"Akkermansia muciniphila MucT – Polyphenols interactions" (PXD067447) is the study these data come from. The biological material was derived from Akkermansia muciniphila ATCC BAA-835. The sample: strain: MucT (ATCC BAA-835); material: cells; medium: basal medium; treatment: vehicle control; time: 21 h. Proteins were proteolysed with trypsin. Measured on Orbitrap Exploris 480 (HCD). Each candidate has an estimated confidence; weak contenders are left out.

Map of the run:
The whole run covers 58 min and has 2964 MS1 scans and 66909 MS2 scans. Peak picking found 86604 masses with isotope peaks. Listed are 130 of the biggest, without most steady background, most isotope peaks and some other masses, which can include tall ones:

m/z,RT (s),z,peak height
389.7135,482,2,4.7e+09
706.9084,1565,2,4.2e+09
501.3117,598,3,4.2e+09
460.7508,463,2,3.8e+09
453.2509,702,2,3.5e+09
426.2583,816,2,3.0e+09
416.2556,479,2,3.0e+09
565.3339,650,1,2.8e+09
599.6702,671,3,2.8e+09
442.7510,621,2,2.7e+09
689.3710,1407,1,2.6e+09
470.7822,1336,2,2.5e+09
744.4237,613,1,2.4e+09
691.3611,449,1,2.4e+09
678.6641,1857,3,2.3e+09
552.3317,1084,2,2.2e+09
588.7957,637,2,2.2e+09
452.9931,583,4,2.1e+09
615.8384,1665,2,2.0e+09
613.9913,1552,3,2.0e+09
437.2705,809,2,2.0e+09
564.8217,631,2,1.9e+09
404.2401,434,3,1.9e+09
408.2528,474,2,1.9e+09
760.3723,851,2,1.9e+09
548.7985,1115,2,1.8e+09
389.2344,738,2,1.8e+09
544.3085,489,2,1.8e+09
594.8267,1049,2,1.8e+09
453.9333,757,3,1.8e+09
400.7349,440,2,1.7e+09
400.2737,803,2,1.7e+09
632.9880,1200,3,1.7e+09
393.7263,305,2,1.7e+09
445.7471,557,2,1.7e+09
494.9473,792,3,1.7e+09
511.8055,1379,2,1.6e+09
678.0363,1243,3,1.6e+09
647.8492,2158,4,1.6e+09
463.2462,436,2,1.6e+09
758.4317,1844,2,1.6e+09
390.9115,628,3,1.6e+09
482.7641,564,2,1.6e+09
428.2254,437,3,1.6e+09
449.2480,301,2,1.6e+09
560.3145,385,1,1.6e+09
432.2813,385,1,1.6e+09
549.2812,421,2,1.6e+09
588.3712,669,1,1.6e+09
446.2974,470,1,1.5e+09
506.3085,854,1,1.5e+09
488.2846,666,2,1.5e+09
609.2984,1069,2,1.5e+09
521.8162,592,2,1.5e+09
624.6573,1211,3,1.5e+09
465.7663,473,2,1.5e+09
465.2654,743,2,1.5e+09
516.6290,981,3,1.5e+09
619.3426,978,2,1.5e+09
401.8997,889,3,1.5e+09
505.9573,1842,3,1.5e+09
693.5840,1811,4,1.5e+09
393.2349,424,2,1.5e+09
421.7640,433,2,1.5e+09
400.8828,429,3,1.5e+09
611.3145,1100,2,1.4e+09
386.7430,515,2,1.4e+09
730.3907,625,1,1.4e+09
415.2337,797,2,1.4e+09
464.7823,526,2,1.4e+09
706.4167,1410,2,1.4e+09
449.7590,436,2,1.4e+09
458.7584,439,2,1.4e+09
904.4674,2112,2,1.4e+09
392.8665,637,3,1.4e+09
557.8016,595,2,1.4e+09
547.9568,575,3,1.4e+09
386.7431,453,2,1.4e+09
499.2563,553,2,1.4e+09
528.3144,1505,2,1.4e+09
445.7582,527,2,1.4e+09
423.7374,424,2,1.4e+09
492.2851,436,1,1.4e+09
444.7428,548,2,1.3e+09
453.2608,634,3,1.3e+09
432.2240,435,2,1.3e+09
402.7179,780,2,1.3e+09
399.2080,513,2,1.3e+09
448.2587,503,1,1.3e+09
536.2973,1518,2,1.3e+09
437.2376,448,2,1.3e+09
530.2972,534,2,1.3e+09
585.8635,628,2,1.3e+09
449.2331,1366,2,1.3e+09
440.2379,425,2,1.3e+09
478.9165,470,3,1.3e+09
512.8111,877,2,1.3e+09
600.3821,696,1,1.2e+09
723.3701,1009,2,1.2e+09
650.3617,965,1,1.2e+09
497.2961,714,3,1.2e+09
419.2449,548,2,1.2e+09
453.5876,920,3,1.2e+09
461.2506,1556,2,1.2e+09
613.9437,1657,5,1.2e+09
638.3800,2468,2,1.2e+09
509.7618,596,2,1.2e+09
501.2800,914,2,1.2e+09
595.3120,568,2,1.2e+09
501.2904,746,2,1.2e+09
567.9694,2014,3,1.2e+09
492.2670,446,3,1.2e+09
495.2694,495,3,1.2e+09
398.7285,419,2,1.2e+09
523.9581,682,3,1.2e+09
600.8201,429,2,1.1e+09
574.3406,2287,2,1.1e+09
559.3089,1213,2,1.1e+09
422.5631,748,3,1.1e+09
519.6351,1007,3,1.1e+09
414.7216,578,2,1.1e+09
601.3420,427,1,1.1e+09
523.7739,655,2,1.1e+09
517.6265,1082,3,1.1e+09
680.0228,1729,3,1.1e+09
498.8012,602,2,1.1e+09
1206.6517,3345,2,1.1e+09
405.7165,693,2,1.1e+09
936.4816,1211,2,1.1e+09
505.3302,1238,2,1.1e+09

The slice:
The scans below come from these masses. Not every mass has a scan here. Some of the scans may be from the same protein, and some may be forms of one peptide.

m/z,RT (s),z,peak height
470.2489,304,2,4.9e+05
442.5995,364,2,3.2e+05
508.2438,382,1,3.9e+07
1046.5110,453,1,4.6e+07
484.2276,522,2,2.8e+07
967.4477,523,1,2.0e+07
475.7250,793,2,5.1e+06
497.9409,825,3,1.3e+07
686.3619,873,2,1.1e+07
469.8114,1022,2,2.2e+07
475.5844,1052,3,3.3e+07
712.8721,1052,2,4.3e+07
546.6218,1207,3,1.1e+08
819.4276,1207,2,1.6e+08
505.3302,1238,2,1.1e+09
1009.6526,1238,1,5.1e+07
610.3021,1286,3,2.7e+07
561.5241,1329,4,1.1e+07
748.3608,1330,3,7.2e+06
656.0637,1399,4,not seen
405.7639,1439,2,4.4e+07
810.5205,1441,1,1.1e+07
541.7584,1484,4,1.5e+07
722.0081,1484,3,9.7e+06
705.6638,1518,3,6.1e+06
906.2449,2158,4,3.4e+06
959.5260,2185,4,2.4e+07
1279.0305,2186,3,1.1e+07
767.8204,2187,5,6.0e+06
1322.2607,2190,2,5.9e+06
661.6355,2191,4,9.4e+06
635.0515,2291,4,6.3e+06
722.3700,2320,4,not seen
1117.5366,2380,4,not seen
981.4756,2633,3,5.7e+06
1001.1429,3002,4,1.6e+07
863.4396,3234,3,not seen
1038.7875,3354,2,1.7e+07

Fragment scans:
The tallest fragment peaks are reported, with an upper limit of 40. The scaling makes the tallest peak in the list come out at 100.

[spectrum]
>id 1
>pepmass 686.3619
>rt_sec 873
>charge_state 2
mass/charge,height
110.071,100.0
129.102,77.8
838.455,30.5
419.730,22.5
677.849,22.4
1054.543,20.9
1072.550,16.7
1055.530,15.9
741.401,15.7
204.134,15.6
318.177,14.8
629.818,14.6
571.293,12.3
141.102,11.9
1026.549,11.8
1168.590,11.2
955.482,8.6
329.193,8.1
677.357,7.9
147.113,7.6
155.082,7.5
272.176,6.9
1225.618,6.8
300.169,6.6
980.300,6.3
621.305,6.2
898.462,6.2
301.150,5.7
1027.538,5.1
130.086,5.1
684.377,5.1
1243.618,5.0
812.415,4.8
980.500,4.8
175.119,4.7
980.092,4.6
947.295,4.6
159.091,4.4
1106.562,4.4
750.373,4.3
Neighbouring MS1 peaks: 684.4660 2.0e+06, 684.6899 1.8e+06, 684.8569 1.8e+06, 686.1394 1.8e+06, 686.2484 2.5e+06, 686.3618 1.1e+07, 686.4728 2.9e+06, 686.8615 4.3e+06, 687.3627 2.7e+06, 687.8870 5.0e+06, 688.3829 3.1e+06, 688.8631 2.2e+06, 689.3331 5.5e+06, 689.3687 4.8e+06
Best match: IWNDRVNGVNGK (firm)
Ions assigned: 147.113 -> y1, 204.134 -> y2, 318.177 -> y3, 1072.550 -> y10, 629.818 -> y11(2+), 300.169 -> b2, 898.462 -> b7, 955.482 -> b8, 1054.543 -> b9, 1168.590 -> b10, 1225.618 -> b11, 129.102 -> y1-18, 130.086 -> y1-17, 301.150 -> y3-17, 1055.530 -> y10-17, 621.305 -> y11-17(2+), 272.176 -> a2, 1026.549 -> a9, 677.357 -> p-18(2+), 677.849 -> p-17(2+), 159.091 -> immonium W

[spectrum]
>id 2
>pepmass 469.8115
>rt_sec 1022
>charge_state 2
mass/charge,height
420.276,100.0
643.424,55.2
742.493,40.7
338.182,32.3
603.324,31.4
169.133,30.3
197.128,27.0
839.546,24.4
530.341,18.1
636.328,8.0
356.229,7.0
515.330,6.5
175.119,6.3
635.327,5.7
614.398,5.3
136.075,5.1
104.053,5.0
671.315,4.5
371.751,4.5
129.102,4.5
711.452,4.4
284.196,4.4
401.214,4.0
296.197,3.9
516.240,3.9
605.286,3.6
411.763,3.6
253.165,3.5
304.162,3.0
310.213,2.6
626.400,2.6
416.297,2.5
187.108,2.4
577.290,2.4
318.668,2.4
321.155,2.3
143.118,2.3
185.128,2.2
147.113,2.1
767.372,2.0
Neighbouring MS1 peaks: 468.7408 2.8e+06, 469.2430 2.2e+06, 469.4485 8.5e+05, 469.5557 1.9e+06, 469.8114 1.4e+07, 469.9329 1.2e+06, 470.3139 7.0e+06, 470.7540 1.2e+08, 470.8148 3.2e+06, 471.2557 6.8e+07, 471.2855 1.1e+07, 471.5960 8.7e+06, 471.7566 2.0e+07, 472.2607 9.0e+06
Best match: VPVINLRK (firm)
Ions assigned: 147.113 -> y1, 416.297 -> y3, 530.341 -> y4, 643.424 -> y5, 742.493 -> y6, 371.751 -> y6(2+), 839.546 -> y7, 420.276 -> y7(2+), 197.128 -> b2, 296.197 -> b3, 129.102 -> y1-18, 626.400 -> y5-17, 411.763 -> y7-17(2+), 169.133 -> a2, 310.213 -> PVI internal

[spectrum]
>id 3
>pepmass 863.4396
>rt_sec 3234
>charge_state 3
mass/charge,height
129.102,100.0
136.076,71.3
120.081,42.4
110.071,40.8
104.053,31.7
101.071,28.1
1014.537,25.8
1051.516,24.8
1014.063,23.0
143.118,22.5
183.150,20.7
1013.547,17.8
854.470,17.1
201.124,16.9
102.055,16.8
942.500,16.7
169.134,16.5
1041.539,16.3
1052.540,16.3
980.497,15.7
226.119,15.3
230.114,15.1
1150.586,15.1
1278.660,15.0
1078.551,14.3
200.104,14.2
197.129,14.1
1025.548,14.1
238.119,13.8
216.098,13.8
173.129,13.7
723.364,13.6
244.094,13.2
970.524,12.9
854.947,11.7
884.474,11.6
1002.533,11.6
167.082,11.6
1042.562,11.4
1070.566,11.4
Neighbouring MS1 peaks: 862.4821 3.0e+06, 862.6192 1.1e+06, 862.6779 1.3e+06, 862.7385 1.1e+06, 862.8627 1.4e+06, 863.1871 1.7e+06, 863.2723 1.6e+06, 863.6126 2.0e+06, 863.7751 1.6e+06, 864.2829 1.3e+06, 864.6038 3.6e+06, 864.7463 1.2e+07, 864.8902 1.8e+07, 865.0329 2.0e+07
Best match: not identified

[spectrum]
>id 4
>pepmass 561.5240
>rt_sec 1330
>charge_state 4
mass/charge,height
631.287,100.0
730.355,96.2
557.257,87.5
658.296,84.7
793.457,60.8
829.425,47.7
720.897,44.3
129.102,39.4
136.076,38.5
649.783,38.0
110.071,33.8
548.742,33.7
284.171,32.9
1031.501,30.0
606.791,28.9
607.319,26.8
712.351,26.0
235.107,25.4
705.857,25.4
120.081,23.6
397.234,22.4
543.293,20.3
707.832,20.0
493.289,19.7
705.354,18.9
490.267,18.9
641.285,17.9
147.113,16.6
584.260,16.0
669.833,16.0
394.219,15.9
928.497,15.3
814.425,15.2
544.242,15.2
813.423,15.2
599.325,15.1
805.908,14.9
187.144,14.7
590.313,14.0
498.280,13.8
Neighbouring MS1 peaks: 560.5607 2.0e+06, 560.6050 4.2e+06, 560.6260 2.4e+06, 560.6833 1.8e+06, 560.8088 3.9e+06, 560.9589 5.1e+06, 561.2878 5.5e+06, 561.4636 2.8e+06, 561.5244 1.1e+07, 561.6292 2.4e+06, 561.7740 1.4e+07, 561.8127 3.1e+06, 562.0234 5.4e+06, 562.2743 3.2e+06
Best match: KGHAVNYNNDVCVVVSMEHK (firm)
Ions assigned: 147.113 -> y1, 284.171 -> y2, 631.287 -> y5, 730.355 -> y6, 829.425 -> y7, 928.497 -> y8, 1031.501 -> y9, 394.219 -> b4, 493.289 -> b5, 557.257 -> b10(2+), 606.791 -> b11(2+), 658.296 -> b12(2+), 707.832 -> b13(2+), 129.102 -> y1-18, 712.351 -> y6-18, 548.742 -> b10-17(2+), 649.783 -> b12-17(2+), 110.071 -> immonium H, 136.076 -> immonium Y

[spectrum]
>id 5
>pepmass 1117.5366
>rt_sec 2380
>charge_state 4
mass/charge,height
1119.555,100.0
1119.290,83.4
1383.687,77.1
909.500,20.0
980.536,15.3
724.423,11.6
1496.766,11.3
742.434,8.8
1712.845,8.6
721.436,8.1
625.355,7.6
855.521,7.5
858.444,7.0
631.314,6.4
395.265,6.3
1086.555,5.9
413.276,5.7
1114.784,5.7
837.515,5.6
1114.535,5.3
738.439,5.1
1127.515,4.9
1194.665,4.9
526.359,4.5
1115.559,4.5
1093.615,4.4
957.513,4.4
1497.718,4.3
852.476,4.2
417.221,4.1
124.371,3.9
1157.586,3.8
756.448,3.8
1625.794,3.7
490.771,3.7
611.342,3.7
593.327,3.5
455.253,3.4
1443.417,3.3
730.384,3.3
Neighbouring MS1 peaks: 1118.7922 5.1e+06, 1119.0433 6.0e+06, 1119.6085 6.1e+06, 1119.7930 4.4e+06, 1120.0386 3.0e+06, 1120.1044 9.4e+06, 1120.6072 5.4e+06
Best match: no reliable match

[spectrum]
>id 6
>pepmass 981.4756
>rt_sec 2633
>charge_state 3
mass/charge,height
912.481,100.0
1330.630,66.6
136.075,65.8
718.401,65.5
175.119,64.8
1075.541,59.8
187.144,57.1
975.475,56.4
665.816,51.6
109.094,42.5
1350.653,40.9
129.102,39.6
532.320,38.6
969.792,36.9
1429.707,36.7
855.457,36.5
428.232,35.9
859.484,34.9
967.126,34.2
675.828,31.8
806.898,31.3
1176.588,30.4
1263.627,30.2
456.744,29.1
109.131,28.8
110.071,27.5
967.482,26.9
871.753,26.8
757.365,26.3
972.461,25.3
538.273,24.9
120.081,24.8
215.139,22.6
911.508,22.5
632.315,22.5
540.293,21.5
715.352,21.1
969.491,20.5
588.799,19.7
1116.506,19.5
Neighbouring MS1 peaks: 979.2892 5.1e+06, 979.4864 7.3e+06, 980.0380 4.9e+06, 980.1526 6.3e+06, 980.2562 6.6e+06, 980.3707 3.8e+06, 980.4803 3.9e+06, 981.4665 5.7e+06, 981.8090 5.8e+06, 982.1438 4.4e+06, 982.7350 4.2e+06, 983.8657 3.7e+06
Best match: TIDEWAREITDVYSSTYGHWTQKR (firm)
Ions assigned: 175.119 -> y1, 532.320 -> y4, 718.401 -> y5, 855.457 -> y6, 428.232 -> y6(2+), 912.481 -> y7, 456.744 -> y7(2+), 1075.541 -> y8, 538.273 -> y8(2+), 1176.588 -> y9, 588.799 -> y9(2+), 1263.627 -> y10, 632.315 -> y10(2+), 1350.653 -> y11, 675.828 -> y11(2+), 757.365 -> y12(2+), 806.898 -> y13(2+), 871.753 -> y21(3+), 215.139 -> b2, 1330.630 -> b11, 665.816 -> b11(2+), 1429.707 -> b12, 715.352 -> b12(2+), 187.144 -> a2, 975.475 -> p-18(3+), 110.071 -> immonium H, 136.075 -> immonium Y

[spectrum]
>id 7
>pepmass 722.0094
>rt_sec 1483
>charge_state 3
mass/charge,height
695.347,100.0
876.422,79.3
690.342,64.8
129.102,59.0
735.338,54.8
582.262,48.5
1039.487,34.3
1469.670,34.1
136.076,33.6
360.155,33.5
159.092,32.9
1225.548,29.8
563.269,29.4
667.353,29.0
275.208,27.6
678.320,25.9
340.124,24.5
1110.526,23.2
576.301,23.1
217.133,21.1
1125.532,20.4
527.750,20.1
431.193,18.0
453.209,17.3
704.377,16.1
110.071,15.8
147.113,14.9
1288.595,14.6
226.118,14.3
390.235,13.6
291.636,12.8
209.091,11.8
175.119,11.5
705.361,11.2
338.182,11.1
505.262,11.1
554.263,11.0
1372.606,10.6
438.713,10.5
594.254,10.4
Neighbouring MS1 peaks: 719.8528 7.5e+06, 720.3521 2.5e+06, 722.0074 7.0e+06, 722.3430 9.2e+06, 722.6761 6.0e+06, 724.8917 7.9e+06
Best match: NKDSHIPFDAYWNADDKK (firm)
Ions assigned: 147.113 -> y1, 275.208 -> y2, 390.235 -> y3, 505.262 -> y4, 576.301 -> y5, 690.342 -> y6, 876.422 -> y7, 438.713 -> y7(2+), 1039.487 -> y8, 1110.526 -> y9, 1225.548 -> y10, 1372.606 -> y11, 1469.670 -> y12, 735.338 -> y12(2+), 582.262 -> b5, 291.636 -> b5(2+), 695.347 -> b6, 527.750 -> b9(2+), 1125.532 -> b10, 563.269 -> b10(2+), 1288.595 -> b11, 129.102 -> y1-18, 226.118 -> b2-17, 678.320 -> b6-17, 554.263 -> b10-18(2+), 667.353 -> a6, 338.182 -> SHI internal, 340.124 -> DSH internal, 360.155 -> PFD internal, 431.193 -> PFDA internal, 453.209 -> DSHI internal, 594.254 -> PFDAY internal, 110.071 -> immonium H, 136.076 -> immonium Y, 159.092 -> immonium W

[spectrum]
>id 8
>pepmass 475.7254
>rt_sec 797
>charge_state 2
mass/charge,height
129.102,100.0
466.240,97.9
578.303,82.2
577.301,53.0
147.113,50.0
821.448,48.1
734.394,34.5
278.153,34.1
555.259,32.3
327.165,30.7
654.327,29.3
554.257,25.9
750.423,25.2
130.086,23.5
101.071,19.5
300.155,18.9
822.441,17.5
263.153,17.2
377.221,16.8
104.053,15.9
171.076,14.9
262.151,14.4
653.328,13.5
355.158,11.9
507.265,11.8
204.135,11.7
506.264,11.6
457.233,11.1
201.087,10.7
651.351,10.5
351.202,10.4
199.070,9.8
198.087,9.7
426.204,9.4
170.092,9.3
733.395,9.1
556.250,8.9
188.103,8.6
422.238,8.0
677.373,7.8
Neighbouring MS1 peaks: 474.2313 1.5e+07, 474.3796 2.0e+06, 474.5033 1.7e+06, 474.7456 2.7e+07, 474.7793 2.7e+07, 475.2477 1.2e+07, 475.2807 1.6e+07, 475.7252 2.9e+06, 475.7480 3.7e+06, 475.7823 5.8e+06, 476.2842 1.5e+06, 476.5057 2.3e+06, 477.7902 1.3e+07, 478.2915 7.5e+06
Best match: K(+42.01)EGGMGAMK (tentative)
Ions assigned: 147.113 -> y1, 278.153 -> y2, 300.155 -> b2, 129.102 -> y1-18, 130.086 -> y1-17, 104.053 -> immonium M
Probably mixed in: QSGVAEVMK, 2+, precursor 474.75. Ions: 377.221 -> y3, 506.264 -> y4, 577.301 -> y5, 733.395 -> y7

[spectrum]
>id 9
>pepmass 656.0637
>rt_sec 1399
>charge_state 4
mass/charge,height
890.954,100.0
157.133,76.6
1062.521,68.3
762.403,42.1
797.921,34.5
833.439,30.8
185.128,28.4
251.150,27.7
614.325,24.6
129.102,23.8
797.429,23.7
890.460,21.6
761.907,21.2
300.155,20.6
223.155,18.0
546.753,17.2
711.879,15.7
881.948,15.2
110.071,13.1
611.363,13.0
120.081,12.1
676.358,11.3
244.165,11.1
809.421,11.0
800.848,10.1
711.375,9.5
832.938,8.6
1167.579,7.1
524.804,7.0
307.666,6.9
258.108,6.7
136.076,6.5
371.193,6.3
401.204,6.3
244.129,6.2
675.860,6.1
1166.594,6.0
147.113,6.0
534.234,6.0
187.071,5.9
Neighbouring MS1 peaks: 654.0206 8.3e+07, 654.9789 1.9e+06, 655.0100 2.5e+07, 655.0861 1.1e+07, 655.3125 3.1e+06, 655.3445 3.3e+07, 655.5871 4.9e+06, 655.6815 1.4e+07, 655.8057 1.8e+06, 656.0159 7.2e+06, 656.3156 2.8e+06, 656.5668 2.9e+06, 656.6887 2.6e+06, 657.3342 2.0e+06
Best match: ADRIEDHQMHTEHFFLPEAAAR (tentative)
Ions assigned: 614.325 -> y6, 307.666 -> y6(2+), 187.071 -> b2, 800.848 -> b13(2+), 534.234 -> b13(3+), 110.071 -> immonium H, 120.081 -> immonium F

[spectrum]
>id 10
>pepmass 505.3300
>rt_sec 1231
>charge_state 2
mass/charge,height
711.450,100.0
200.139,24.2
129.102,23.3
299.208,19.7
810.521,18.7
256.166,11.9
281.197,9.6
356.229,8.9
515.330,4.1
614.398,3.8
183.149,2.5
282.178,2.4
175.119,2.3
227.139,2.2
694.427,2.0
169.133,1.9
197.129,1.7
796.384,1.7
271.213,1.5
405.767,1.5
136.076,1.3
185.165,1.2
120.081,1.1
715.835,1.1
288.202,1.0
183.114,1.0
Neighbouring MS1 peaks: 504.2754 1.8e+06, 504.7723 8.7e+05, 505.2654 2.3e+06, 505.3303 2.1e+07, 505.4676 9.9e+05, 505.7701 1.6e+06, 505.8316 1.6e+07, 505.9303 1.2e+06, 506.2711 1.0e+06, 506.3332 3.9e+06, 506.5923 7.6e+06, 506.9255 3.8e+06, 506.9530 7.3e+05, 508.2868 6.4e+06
Best match: AKVPVINLR (firm)
Ions assigned: 175.119 -> y1, 288.202 -> y2, 515.330 -> y4, 614.398 -> y5, 711.450 -> y6, 356.229 -> y6(2+), 810.521 -> y7, 405.767 -> y7(2+), 200.139 -> b2, 299.208 -> b3, 694.427 -> y6-17, 183.114 -> b2-17, 281.197 -> b3-18, 282.178 -> b3-17, 271.213 -> a3, 169.133 -> VP-28 internal, 197.129 -> VP internal

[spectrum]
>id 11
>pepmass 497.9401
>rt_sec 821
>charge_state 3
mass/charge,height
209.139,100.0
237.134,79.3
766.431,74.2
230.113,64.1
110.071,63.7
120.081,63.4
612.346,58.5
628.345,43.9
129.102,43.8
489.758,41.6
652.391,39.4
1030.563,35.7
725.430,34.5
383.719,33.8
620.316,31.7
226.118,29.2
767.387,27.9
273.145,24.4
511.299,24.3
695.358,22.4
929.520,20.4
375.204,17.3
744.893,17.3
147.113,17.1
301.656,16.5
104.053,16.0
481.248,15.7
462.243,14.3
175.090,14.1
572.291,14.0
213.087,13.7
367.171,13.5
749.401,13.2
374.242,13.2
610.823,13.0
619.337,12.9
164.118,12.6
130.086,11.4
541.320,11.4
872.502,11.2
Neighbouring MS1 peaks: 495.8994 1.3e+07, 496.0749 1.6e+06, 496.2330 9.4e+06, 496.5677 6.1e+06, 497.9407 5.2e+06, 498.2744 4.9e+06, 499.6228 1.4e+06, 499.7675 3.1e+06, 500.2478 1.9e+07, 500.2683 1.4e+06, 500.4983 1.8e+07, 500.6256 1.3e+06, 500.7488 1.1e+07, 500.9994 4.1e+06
Best match: HVPQTGFITHQVK (firm)
Ions assigned: 147.113 -> y1, 374.242 -> y3, 511.299 -> y4, 612.346 -> y5, 725.430 -> y6, 872.502 -> y7, 929.520 -> y8, 1030.563 -> y9, 628.345 -> y11(2+), 237.134 -> b2, 462.243 -> b4, 620.316 -> b6, 767.387 -> b7, 129.102 -> y1-18, 130.086 -> y1-17, 619.337 -> y11-18(2+), 273.145 -> b5-18(2+), 301.656 -> b6-18(2+), 209.139 -> a2, 226.118 -> PQ internal, 230.113 -> QT internal, 367.171 -> THQ internal, 110.071 -> immonium H, 120.081 -> immonium F

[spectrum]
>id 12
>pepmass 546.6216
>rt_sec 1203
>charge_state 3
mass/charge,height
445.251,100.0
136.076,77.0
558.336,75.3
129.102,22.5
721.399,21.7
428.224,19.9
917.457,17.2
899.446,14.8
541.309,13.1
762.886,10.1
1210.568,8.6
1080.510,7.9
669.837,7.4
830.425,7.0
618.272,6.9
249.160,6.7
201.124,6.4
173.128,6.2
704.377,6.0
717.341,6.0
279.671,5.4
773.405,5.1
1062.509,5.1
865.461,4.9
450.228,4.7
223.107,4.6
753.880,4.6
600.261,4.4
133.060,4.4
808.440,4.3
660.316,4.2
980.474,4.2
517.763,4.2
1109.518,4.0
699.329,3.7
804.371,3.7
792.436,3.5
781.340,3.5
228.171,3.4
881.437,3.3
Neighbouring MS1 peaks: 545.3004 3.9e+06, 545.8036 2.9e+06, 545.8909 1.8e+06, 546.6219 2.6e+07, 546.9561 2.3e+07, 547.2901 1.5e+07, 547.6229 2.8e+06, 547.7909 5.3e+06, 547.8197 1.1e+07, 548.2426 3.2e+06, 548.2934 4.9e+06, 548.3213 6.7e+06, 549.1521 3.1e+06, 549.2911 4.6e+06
Best match: ISVKTEDGSYLGRVN (firm)
Ions assigned: 133.060 -> y1, 445.251 -> y4, 558.336 -> y5, 279.671 -> y5(2+), 721.399 -> y6, 808.440 -> y7, 865.461 -> y8, 980.474 -> y9, 1109.518 -> y10, 1210.568 -> y11, 669.837 -> y12(2+), 762.886 -> y14(2+), 201.124 -> b2, 773.405 -> b7, 830.425 -> b8, 917.457 -> b9, 1080.510 -> b10, 428.224 -> y4-17, 541.309 -> y5-17, 704.377 -> y6-17, 753.880 -> y14-18(2+), 899.446 -> b9-18, 450.228 -> b9-18(2+), 1062.509 -> b10-18, 173.128 -> a2, 228.171 -> VK internal, 136.076 -> immonium Y

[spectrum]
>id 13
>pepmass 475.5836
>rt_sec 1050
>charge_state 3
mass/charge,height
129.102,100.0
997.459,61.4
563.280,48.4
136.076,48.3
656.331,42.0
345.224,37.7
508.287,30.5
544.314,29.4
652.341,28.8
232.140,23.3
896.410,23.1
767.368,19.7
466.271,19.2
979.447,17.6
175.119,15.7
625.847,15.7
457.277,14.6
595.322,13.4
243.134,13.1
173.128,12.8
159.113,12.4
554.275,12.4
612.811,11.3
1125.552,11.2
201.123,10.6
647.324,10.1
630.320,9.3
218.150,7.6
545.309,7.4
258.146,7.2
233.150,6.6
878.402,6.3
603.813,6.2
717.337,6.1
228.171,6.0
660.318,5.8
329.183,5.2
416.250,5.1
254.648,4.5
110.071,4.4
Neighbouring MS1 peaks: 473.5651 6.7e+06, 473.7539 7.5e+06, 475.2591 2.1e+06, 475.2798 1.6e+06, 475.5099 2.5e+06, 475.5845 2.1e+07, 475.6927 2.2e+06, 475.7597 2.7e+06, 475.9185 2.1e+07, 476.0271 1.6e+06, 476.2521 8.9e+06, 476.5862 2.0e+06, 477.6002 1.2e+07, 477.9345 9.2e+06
Relative to scan 12, this peptide measures about 213.11 Da lighter. Recurring here: scan 12's b2. Moved by the same mass: scan 12's y4 to 232.140 (y2 here), y5 to 345.224 (y3 here), y6 to 508.287 (y4 here), y7 to 595.322 (y5 here), y8 to 652.341 (y6 here).
Best match: ISVKTEDGSYLGR (firm)
Ions assigned: 175.119 -> y1, 232.140 -> y2, 345.224 -> y3, 508.287 -> y4, 254.648 -> y4(2+), 595.322 -> y5, 652.341 -> y6, 767.368 -> y7, 896.410 -> y8, 997.459 -> y9, 1125.552 -> y10, 563.280 -> y10(2+), 612.811 -> y11(2+), 656.331 -> y12(2+), 201.123 -> b2, 878.402 -> y8-18, 979.447 -> y9-18, 554.275 -> y10-18(2+), 603.813 -> y11-18(2+), 647.324 -> y12-18(2+), 173.128 -> a2, 228.171 -> VK internal, 416.250 -> SVKT internal, 136.076 -> immonium Y

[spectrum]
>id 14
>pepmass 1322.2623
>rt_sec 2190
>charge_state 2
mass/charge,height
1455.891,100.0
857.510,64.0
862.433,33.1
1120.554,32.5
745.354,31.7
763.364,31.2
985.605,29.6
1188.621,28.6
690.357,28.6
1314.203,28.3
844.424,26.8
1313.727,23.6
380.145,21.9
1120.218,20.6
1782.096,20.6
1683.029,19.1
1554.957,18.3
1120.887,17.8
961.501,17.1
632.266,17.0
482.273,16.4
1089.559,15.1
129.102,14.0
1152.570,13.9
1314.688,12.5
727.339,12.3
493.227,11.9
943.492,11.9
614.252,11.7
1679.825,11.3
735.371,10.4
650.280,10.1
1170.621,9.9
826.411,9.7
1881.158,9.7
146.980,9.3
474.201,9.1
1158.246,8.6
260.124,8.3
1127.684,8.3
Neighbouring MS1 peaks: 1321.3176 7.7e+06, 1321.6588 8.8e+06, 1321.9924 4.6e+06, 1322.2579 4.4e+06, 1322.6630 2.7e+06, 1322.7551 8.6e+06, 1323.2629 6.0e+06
Best match: SATMTTGLVVQVPLFIKPGEKISVK (good)
Ions assigned: 857.510 -> y8, 985.605 -> y9, 1455.891 -> y13, 1554.957 -> y14, 1683.029 -> y15, 1782.096 -> y16, 1881.158 -> y17, 260.124 -> b3, 650.280 -> b7, 763.364 -> b8, 862.433 -> b9, 961.501 -> b10, 1089.559 -> b11, 1188.621 -> b12, 129.102 -> y1-18, 474.201 -> b5-18, 632.266 -> b7-18, 745.354 -> b8-18, 844.424 -> b9-18, 943.492 -> b10-18, 1170.621 -> b12-18, 735.371 -> a8

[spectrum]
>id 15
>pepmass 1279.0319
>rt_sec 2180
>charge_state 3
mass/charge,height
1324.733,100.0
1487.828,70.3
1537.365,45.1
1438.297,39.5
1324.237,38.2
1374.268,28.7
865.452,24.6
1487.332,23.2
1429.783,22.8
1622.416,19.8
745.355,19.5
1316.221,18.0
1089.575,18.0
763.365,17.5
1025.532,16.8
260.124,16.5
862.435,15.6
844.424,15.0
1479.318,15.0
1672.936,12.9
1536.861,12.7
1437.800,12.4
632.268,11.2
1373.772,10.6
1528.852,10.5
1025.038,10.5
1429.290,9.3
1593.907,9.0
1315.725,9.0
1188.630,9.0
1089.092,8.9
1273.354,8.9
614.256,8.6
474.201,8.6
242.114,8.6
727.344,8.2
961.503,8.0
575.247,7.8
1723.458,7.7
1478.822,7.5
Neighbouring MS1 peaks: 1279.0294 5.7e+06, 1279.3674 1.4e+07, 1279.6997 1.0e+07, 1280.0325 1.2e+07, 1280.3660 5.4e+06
Against scan 14, the neutral mass is about 1191.56 Da heavier. Recurring here: that scan's b3, b8, b9, b10, b11 and b12.
Best match: SATMTTGLVVQVPLFIKPGEKISVKTEDGSYLGRVN (good)
Ions assigned: 865.452 -> y8, 1025.038 -> y19(2+), 1089.092 -> y20(2+), 1324.237 -> y24(2+), 1373.772 -> y25(2+), 1437.800 -> y26(2+), 1487.332 -> y27(2+), 1536.861 -> y28(2+), 260.124 -> b3, 763.365 -> b8, 862.435 -> b9, 961.503 -> b10, 1089.575 -> b11, 1188.630 -> b12, 1315.725 -> y24-17(2+), 1429.290 -> y26-17(2+), 1478.822 -> y27-17(2+), 242.114 -> b3-18, 474.201 -> b5-18, 575.247 -> b6-18, 632.268 -> b7-18, 745.355 -> b8-18, 844.424 -> b9-18, 1273.354 -> p-17(3+), 1025.532 -> y19(2+) isotope, 1316.221 -> y24-17(2+) isotope, 1324.733 -> y24(2+) isotope, 1374.268 -> y25(2+) isotope, 1429.783 -> y26-17(2+) isotope, 1438.297 -> y26(2+) isotope, 1479.318 -> y27-17(2+) isotope, 1487.828 -> y27(2+) isotope, 1537.365 -> y28(2+) isotope

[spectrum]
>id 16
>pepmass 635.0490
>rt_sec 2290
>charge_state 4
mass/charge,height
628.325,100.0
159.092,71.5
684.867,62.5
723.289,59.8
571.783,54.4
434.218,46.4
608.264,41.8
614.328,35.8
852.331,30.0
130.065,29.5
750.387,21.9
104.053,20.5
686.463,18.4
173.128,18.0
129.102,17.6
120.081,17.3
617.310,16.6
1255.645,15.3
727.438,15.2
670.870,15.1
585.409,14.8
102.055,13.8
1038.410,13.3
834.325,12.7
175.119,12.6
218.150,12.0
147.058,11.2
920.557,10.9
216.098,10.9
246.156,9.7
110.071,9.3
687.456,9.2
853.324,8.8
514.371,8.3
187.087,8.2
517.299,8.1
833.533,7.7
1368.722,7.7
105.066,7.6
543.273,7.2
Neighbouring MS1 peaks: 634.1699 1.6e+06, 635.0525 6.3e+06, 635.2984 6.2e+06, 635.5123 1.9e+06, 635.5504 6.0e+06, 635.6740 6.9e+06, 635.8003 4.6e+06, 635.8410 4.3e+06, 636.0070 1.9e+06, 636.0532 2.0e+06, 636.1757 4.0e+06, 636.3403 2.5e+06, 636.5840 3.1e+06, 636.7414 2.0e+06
Best match: none found

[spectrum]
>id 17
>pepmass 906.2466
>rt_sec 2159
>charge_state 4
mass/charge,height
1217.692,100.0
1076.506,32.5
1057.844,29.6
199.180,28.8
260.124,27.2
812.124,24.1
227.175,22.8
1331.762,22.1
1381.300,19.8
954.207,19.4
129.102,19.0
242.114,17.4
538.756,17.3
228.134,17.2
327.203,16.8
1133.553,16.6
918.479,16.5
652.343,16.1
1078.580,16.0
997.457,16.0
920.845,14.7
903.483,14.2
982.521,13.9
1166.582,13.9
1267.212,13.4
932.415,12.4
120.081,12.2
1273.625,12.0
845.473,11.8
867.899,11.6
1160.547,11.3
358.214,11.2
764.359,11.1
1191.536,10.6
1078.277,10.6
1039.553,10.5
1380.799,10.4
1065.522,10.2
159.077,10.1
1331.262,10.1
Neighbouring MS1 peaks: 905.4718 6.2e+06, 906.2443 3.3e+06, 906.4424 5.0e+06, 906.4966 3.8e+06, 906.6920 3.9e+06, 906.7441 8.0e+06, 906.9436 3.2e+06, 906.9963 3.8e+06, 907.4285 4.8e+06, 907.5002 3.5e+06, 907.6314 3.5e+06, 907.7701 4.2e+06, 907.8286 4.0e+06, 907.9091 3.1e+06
Compared with scan 15, the neutral mass is about 213.12 Da lighter. Shared peaks include scan 15's b3. Moved by the same mass, divided by the ion's charge: that scan's y8 to 652.343 (y6 here), y19(2+) to 918.479 (y17(2+) here), y20(2+) to 982.521 (y18(2+) here), y24(2+) to 1217.692 (y22(2+) here), y25(2+) to 1267.212 (y23(2+) here).
Best match: SATMTTGLVVQVPLFIKPGEKISVKTEDGSYLGR (good)
Ions assigned: 652.343 -> y6, 997.457 -> y9, 918.479 -> y17(2+), 982.521 -> y18(2+), 1217.692 -> y22(2+), 812.124 -> y22(3+), 1267.212 -> y23(2+), 920.845 -> y25(3+), 159.077 -> b2, 260.124 -> b3, 242.114 -> b3-18, 327.203 -> VVQ internal, 358.214 -> PLF internal, 120.081 -> immonium F

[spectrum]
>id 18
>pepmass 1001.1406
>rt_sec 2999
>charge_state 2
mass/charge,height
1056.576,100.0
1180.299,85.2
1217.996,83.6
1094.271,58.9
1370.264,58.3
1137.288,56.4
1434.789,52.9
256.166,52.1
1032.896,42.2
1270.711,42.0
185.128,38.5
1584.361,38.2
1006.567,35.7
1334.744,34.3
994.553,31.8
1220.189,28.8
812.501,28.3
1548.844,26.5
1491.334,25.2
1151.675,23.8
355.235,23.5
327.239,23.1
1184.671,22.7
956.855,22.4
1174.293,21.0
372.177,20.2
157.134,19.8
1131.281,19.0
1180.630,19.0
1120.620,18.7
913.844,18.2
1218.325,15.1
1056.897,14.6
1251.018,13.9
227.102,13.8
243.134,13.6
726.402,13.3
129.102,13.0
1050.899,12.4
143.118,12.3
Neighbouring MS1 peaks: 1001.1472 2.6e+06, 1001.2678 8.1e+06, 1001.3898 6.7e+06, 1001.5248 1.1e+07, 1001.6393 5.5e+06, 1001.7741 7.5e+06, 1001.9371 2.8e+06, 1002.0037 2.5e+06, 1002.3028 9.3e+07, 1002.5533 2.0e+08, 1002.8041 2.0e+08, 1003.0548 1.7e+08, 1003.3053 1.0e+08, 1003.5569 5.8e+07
Best match: no confident match

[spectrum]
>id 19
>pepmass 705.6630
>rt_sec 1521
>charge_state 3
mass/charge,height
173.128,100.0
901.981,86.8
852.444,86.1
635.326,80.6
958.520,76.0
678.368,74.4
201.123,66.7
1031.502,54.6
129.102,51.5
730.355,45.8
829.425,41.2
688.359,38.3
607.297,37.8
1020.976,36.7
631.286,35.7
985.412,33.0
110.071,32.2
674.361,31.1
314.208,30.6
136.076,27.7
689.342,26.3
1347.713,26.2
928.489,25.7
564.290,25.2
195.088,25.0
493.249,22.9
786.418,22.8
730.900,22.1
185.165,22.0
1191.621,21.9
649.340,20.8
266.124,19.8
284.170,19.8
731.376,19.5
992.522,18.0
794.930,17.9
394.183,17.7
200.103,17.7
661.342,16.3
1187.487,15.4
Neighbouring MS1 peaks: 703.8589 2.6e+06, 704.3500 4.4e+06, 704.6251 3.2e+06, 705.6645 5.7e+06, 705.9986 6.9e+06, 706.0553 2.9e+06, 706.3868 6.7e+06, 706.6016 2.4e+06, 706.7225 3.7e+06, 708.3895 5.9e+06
Compared with scan 4, the neutral mass is about 128.10 Da lighter. Shared peaks include scan 4's y2, y5, y6, y7, y8 and y9. Shifted by that mass: that scan's b4 to 266.124 (b3 here).
Best match: GHAVNYNNDVCVVVSMEHK (firm)
Ions assigned: 284.170 -> y2, 631.286 -> y5, 730.355 -> y6, 829.425 -> y7, 928.489 -> y8, 1031.502 -> y9, 195.088 -> b2, 266.124 -> b3, 985.412 -> b9, 1187.487 -> b11, 129.102 -> y1-18, 1020.976 -> y18-17(2+), 110.071 -> immonium H, 136.076 -> immonium Y

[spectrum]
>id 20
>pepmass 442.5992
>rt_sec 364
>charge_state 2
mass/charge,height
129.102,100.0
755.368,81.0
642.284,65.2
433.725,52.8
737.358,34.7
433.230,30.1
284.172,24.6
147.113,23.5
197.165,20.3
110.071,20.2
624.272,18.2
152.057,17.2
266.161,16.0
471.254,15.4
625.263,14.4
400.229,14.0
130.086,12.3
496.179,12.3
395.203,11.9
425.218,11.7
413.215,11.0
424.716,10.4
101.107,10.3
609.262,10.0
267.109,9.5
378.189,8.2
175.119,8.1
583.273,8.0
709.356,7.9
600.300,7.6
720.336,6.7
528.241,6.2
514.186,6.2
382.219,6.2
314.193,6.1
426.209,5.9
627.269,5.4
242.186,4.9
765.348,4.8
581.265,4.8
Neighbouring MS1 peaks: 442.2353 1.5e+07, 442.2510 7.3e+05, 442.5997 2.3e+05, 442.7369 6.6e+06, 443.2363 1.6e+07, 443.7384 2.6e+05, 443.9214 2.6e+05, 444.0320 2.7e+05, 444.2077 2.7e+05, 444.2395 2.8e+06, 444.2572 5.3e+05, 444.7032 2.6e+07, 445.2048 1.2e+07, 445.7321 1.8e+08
Best match: no confident match
Part of the spectrum fits: KINDEHK, 2+, precursor 442.23. Ions: 147.113 -> y1, 242.186 -> b2, 284.172 -> y2, 413.215 -> y3, 471.254 -> b4, 528.241 -> y4, 600.300 -> b5, 642.284 -> y5, 737.358 -> b6, 755.368 -> y6

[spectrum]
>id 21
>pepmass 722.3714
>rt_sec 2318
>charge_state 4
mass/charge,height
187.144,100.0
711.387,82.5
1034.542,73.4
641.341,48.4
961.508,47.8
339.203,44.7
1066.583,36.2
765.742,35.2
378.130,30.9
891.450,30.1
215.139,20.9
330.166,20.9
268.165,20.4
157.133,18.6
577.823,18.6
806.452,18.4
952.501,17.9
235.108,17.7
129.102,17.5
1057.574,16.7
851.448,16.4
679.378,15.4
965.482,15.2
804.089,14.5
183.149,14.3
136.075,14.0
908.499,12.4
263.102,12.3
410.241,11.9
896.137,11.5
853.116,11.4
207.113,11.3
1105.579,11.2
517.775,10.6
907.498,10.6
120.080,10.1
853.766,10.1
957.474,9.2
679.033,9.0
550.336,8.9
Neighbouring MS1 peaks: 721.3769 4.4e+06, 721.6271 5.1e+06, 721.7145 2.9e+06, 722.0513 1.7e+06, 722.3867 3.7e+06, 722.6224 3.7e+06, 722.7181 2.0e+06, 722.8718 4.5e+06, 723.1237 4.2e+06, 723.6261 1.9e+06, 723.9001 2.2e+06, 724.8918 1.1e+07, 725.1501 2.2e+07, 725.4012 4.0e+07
Best match: TIDFDYPLPEELIADRPLPDRSASR (good)
Ions assigned: 577.823 -> y10(2+), 961.508 -> y17(2+), 641.341 -> y17(3+), 679.033 -> y18(3+), 1066.583 -> y19(2+), 711.387 -> y19(3+), 765.742 -> y20(3+), 804.089 -> y21(3+), 891.450 -> y23(3+), 215.139 -> b2, 330.166 -> b3, 952.501 -> y17-18(2+), 1057.574 -> y19-18(2+), 187.144 -> a2, 235.108 -> DF-28 internal, 263.102 -> DF internal, 378.130 -> DFD internal, 120.080 -> immonium F, 136.075 -> immonium Y

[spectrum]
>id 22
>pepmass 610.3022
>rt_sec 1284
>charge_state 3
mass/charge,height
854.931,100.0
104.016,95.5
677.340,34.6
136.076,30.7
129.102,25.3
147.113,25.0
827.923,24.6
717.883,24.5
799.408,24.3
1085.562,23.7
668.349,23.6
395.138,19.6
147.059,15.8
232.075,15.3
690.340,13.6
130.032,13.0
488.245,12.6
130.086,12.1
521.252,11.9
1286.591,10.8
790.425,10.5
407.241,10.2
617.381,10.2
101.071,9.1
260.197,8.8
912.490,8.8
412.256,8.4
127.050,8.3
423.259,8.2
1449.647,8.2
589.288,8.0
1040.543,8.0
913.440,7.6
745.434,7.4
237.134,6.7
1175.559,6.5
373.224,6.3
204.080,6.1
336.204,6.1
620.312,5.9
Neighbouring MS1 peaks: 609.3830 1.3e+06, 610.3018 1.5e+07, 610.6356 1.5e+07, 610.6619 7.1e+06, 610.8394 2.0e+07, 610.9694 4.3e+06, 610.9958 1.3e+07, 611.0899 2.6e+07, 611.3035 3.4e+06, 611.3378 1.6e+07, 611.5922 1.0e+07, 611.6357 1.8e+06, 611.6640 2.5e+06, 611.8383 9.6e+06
Best match: not identified
Part of the spectrum fits: VHVAPLQQAPSKVPANLTTPESR, 4+, precursor 610.84. Ions: 237.134 -> b2, 336.204 -> b3, 407.241 -> b4, 488.245 -> y4, 617.381 -> b6, 690.340 -> y6, 745.434 -> b7, 1085.562 -> y10

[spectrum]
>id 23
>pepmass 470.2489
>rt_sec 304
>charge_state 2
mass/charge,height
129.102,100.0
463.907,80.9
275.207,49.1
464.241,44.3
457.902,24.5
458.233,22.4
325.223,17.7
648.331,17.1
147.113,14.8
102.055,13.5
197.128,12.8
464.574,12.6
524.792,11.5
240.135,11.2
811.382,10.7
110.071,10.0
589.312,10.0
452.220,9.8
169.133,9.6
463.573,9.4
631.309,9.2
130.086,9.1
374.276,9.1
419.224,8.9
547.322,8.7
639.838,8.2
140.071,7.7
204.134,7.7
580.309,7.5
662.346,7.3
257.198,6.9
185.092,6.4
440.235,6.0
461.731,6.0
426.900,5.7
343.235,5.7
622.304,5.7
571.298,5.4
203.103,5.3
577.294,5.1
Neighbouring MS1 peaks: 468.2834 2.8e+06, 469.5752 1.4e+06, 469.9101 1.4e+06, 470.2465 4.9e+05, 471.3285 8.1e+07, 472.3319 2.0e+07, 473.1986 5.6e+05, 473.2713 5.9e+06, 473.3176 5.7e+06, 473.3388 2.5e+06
Best match: KYAHHQR (good)
Ions assigned: 440.235 -> y3, 577.294 -> y4, 648.331 -> y5, 811.382 -> y6, 631.309 -> y5-17, 461.731 -> p-17(2+), 110.071 -> immonium H

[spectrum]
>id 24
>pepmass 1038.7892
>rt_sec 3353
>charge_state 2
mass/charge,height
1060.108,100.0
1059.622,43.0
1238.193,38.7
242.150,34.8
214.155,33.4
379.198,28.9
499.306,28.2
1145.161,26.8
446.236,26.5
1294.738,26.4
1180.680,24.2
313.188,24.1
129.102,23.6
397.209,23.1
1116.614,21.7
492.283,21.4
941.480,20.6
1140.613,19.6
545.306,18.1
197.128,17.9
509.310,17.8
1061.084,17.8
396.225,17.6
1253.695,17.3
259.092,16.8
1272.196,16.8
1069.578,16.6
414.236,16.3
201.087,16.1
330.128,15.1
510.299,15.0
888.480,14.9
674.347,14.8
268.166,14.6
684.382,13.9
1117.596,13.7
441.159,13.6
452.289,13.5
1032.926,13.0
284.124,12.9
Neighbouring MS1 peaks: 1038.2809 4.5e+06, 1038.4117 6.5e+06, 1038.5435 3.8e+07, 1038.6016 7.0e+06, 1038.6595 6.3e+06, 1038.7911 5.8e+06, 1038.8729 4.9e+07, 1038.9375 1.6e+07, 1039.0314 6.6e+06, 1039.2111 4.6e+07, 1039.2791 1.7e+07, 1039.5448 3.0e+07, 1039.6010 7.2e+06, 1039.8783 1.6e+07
Best match: not identified
Part of the spectrum fits: QLATLIDAGLPLLQSLNVLAKQEANPNLR, 3+, precursor 1038.60. Ions: 242.150 -> b2, 313.188 -> b3, 414.236 -> b4, 684.382 -> y6, 941.480 -> y8, 1069.578 -> y9, 1140.613 -> y10, 1253.695 -> y11

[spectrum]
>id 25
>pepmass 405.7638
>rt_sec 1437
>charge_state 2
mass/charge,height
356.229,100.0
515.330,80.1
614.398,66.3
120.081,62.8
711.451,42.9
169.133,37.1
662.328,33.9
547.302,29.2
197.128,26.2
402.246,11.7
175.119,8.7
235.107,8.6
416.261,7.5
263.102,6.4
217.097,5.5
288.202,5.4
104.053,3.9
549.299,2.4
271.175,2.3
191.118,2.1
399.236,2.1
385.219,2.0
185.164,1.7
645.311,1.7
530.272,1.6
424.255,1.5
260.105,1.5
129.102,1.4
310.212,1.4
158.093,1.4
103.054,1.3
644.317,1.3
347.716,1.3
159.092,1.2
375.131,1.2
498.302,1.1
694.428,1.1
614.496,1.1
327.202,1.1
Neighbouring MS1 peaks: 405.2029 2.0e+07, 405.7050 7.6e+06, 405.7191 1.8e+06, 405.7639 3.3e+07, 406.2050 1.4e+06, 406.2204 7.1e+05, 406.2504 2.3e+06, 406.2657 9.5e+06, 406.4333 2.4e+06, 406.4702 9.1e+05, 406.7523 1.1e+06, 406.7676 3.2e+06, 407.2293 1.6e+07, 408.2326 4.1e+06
Compared with scan 2, this peptide measures about 128.10 Da lighter. Shared peaks include that scan's b2. Shifted by that mass: that scan's y3 to 288.202 (y2 here), y4 to 402.246 (y3 here), y5 to 515.330 (y4 here), y6 to 614.398 (y5 here), y7 to 711.451 (y6 here).
Best match: VPVINLR (firm)
Ions assigned: 175.119 -> y1, 288.202 -> y2, 402.246 -> y3, 515.330 -> y4, 614.398 -> y5, 711.451 -> y6, 356.229 -> y6(2+), 197.128 -> b2, 158.093 -> y1-17, 271.175 -> y2-17, 385.219 -> y3-17, 498.302 -> y4-17, 694.428 -> y6-17, 347.716 -> y6-17(2+), 169.133 -> a2, 310.212 -> PVI internal, 327.202 -> VIN internal, 424.255 -> PVIN internal

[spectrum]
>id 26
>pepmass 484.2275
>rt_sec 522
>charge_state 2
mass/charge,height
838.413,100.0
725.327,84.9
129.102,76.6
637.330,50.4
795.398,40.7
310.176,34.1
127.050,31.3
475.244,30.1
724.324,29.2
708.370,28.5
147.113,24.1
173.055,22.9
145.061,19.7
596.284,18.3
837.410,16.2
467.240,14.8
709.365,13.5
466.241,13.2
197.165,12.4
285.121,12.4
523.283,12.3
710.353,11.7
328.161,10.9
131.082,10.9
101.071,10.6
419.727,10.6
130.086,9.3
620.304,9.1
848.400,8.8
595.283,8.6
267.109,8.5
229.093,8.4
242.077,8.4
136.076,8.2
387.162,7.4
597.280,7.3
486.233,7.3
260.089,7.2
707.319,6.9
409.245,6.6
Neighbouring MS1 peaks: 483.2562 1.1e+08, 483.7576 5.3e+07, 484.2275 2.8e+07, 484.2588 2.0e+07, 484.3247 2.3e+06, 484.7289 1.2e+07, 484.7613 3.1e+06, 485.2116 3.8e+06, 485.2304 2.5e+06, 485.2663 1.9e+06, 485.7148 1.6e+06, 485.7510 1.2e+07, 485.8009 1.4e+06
Best match: GDSANNVYK (firm)
Ions assigned: 147.113 -> y1, 310.176 -> y2, 409.245 -> y3, 523.283 -> y4, 637.330 -> y5, 708.370 -> y6, 795.398 -> y7, 173.055 -> b2, 260.089 -> b3, 129.102 -> y1-18, 130.086 -> y1-17, 620.304 -> y5-17, 242.077 -> b3-18, 145.061 -> a2, 328.161 -> NNV internal, 387.162 -> SANN internal, 136.076 -> immonium Y
Probably mixed in: KLEEYRQ, 2+, precursor 483.26. Ions: 466.241 -> y3, 595.283 -> y4, 724.324 -> y5, 837.410 -> y6

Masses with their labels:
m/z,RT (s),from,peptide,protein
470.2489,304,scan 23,KYAHHQR,DUF3313 domain-containing protein (B2UPS7)
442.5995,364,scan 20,no label,-
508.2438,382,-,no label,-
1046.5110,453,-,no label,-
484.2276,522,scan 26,GDSANNVYK,efp
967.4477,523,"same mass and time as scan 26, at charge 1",GDSANNVYK,efp
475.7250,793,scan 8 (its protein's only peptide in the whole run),K(+42.01)EGGMGAMK (uncertain),"FAD:protein FMN transferase (A0AAP8NK22), if the peptide is right (rests on one peptide)"
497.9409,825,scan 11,HVPQTGFITHQVK,DUF3313 domain-containing protein (B2UPS7)
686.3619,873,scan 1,IWNDRVNGVNGK,DUF3313 domain-containing protein (B2UPS7)
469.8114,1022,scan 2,VPVINLRK,efp
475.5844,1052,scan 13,ISVKTEDGSYLGR,efp
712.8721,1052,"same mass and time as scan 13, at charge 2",ISVKTEDGSYLGR,efp
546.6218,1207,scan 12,ISVKTEDGSYLGRVN,efp
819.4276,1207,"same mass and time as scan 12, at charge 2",ISVKTEDGSYLGRVN,efp
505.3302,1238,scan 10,AKVPVINLR,efp
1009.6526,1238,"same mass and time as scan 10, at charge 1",AKVPVINLR,efp
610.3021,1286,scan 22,no label,-
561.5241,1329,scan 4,KGHAVNYNNDVCVVVSMEHK,efp
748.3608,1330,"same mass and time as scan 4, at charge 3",KGHAVNYNNDVCVVVSMEHK,efp
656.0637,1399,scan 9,ADRIEDHQMHTEHFFLPEAAAR (uncertain),"queA, if the peptide is right"
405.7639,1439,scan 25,VPVINLR,efp
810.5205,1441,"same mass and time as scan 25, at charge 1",VPVINLR,efp
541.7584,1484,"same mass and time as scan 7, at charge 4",NKDSHIPFDAYWNADDKK,DUF3313 domain-containing protein (B2UPS7)
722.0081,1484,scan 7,NKDSHIPFDAYWNADDKK,DUF3313 domain-containing protein (B2UPS7)
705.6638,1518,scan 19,GHAVNYNNDVCVVVSMEHK,efp
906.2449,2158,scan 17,SATMTTGLVVQVPLFIKPGEKISVKTEDGSYLGR,efp
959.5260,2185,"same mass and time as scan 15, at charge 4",SATMTTGLVVQVPLFIKPGEKISVKTEDGSYLGRVN,efp
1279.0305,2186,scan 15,SATMTTGLVVQVPLFIKPGEKISVKTEDGSYLGRVN,efp
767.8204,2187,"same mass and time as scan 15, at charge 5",SATMTTGLVVQVPLFIKPGEKISVKTEDGSYLGRVN,efp
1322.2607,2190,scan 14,SATMTTGLVVQVPLFIKPGEKISVK,efp
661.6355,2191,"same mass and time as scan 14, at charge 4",SATMTTGLVVQVPLFIKPGEKISVK,efp
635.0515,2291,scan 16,no label,-
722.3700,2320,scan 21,TIDFDYPLPEELIADRPLPDRSASR,queA
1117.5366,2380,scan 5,no label,-
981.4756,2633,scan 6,TIDEWAREITDVYSSTYGHWTQKR,DUF3313 domain-containing protein (B2UPS7)
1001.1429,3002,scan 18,no label,-
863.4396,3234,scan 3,no label,-
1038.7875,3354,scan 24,no label,-

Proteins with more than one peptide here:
- Scans 1, 6, 7, 11 and 23: 5 peptides of DUF3313 domain-containing protein (Amuc_2147, B2UPS7). These scans cover residues 32-74 and 215-245 of its 252 residues.
- Scans 2, 4, 10, 12, 13, 14, 15, 17, 19, 25 and 26: 11 peptides of Elongation factor P (efp, B2UQH2). These scans cover residues 2-30 and 144-188 of its 188 residues.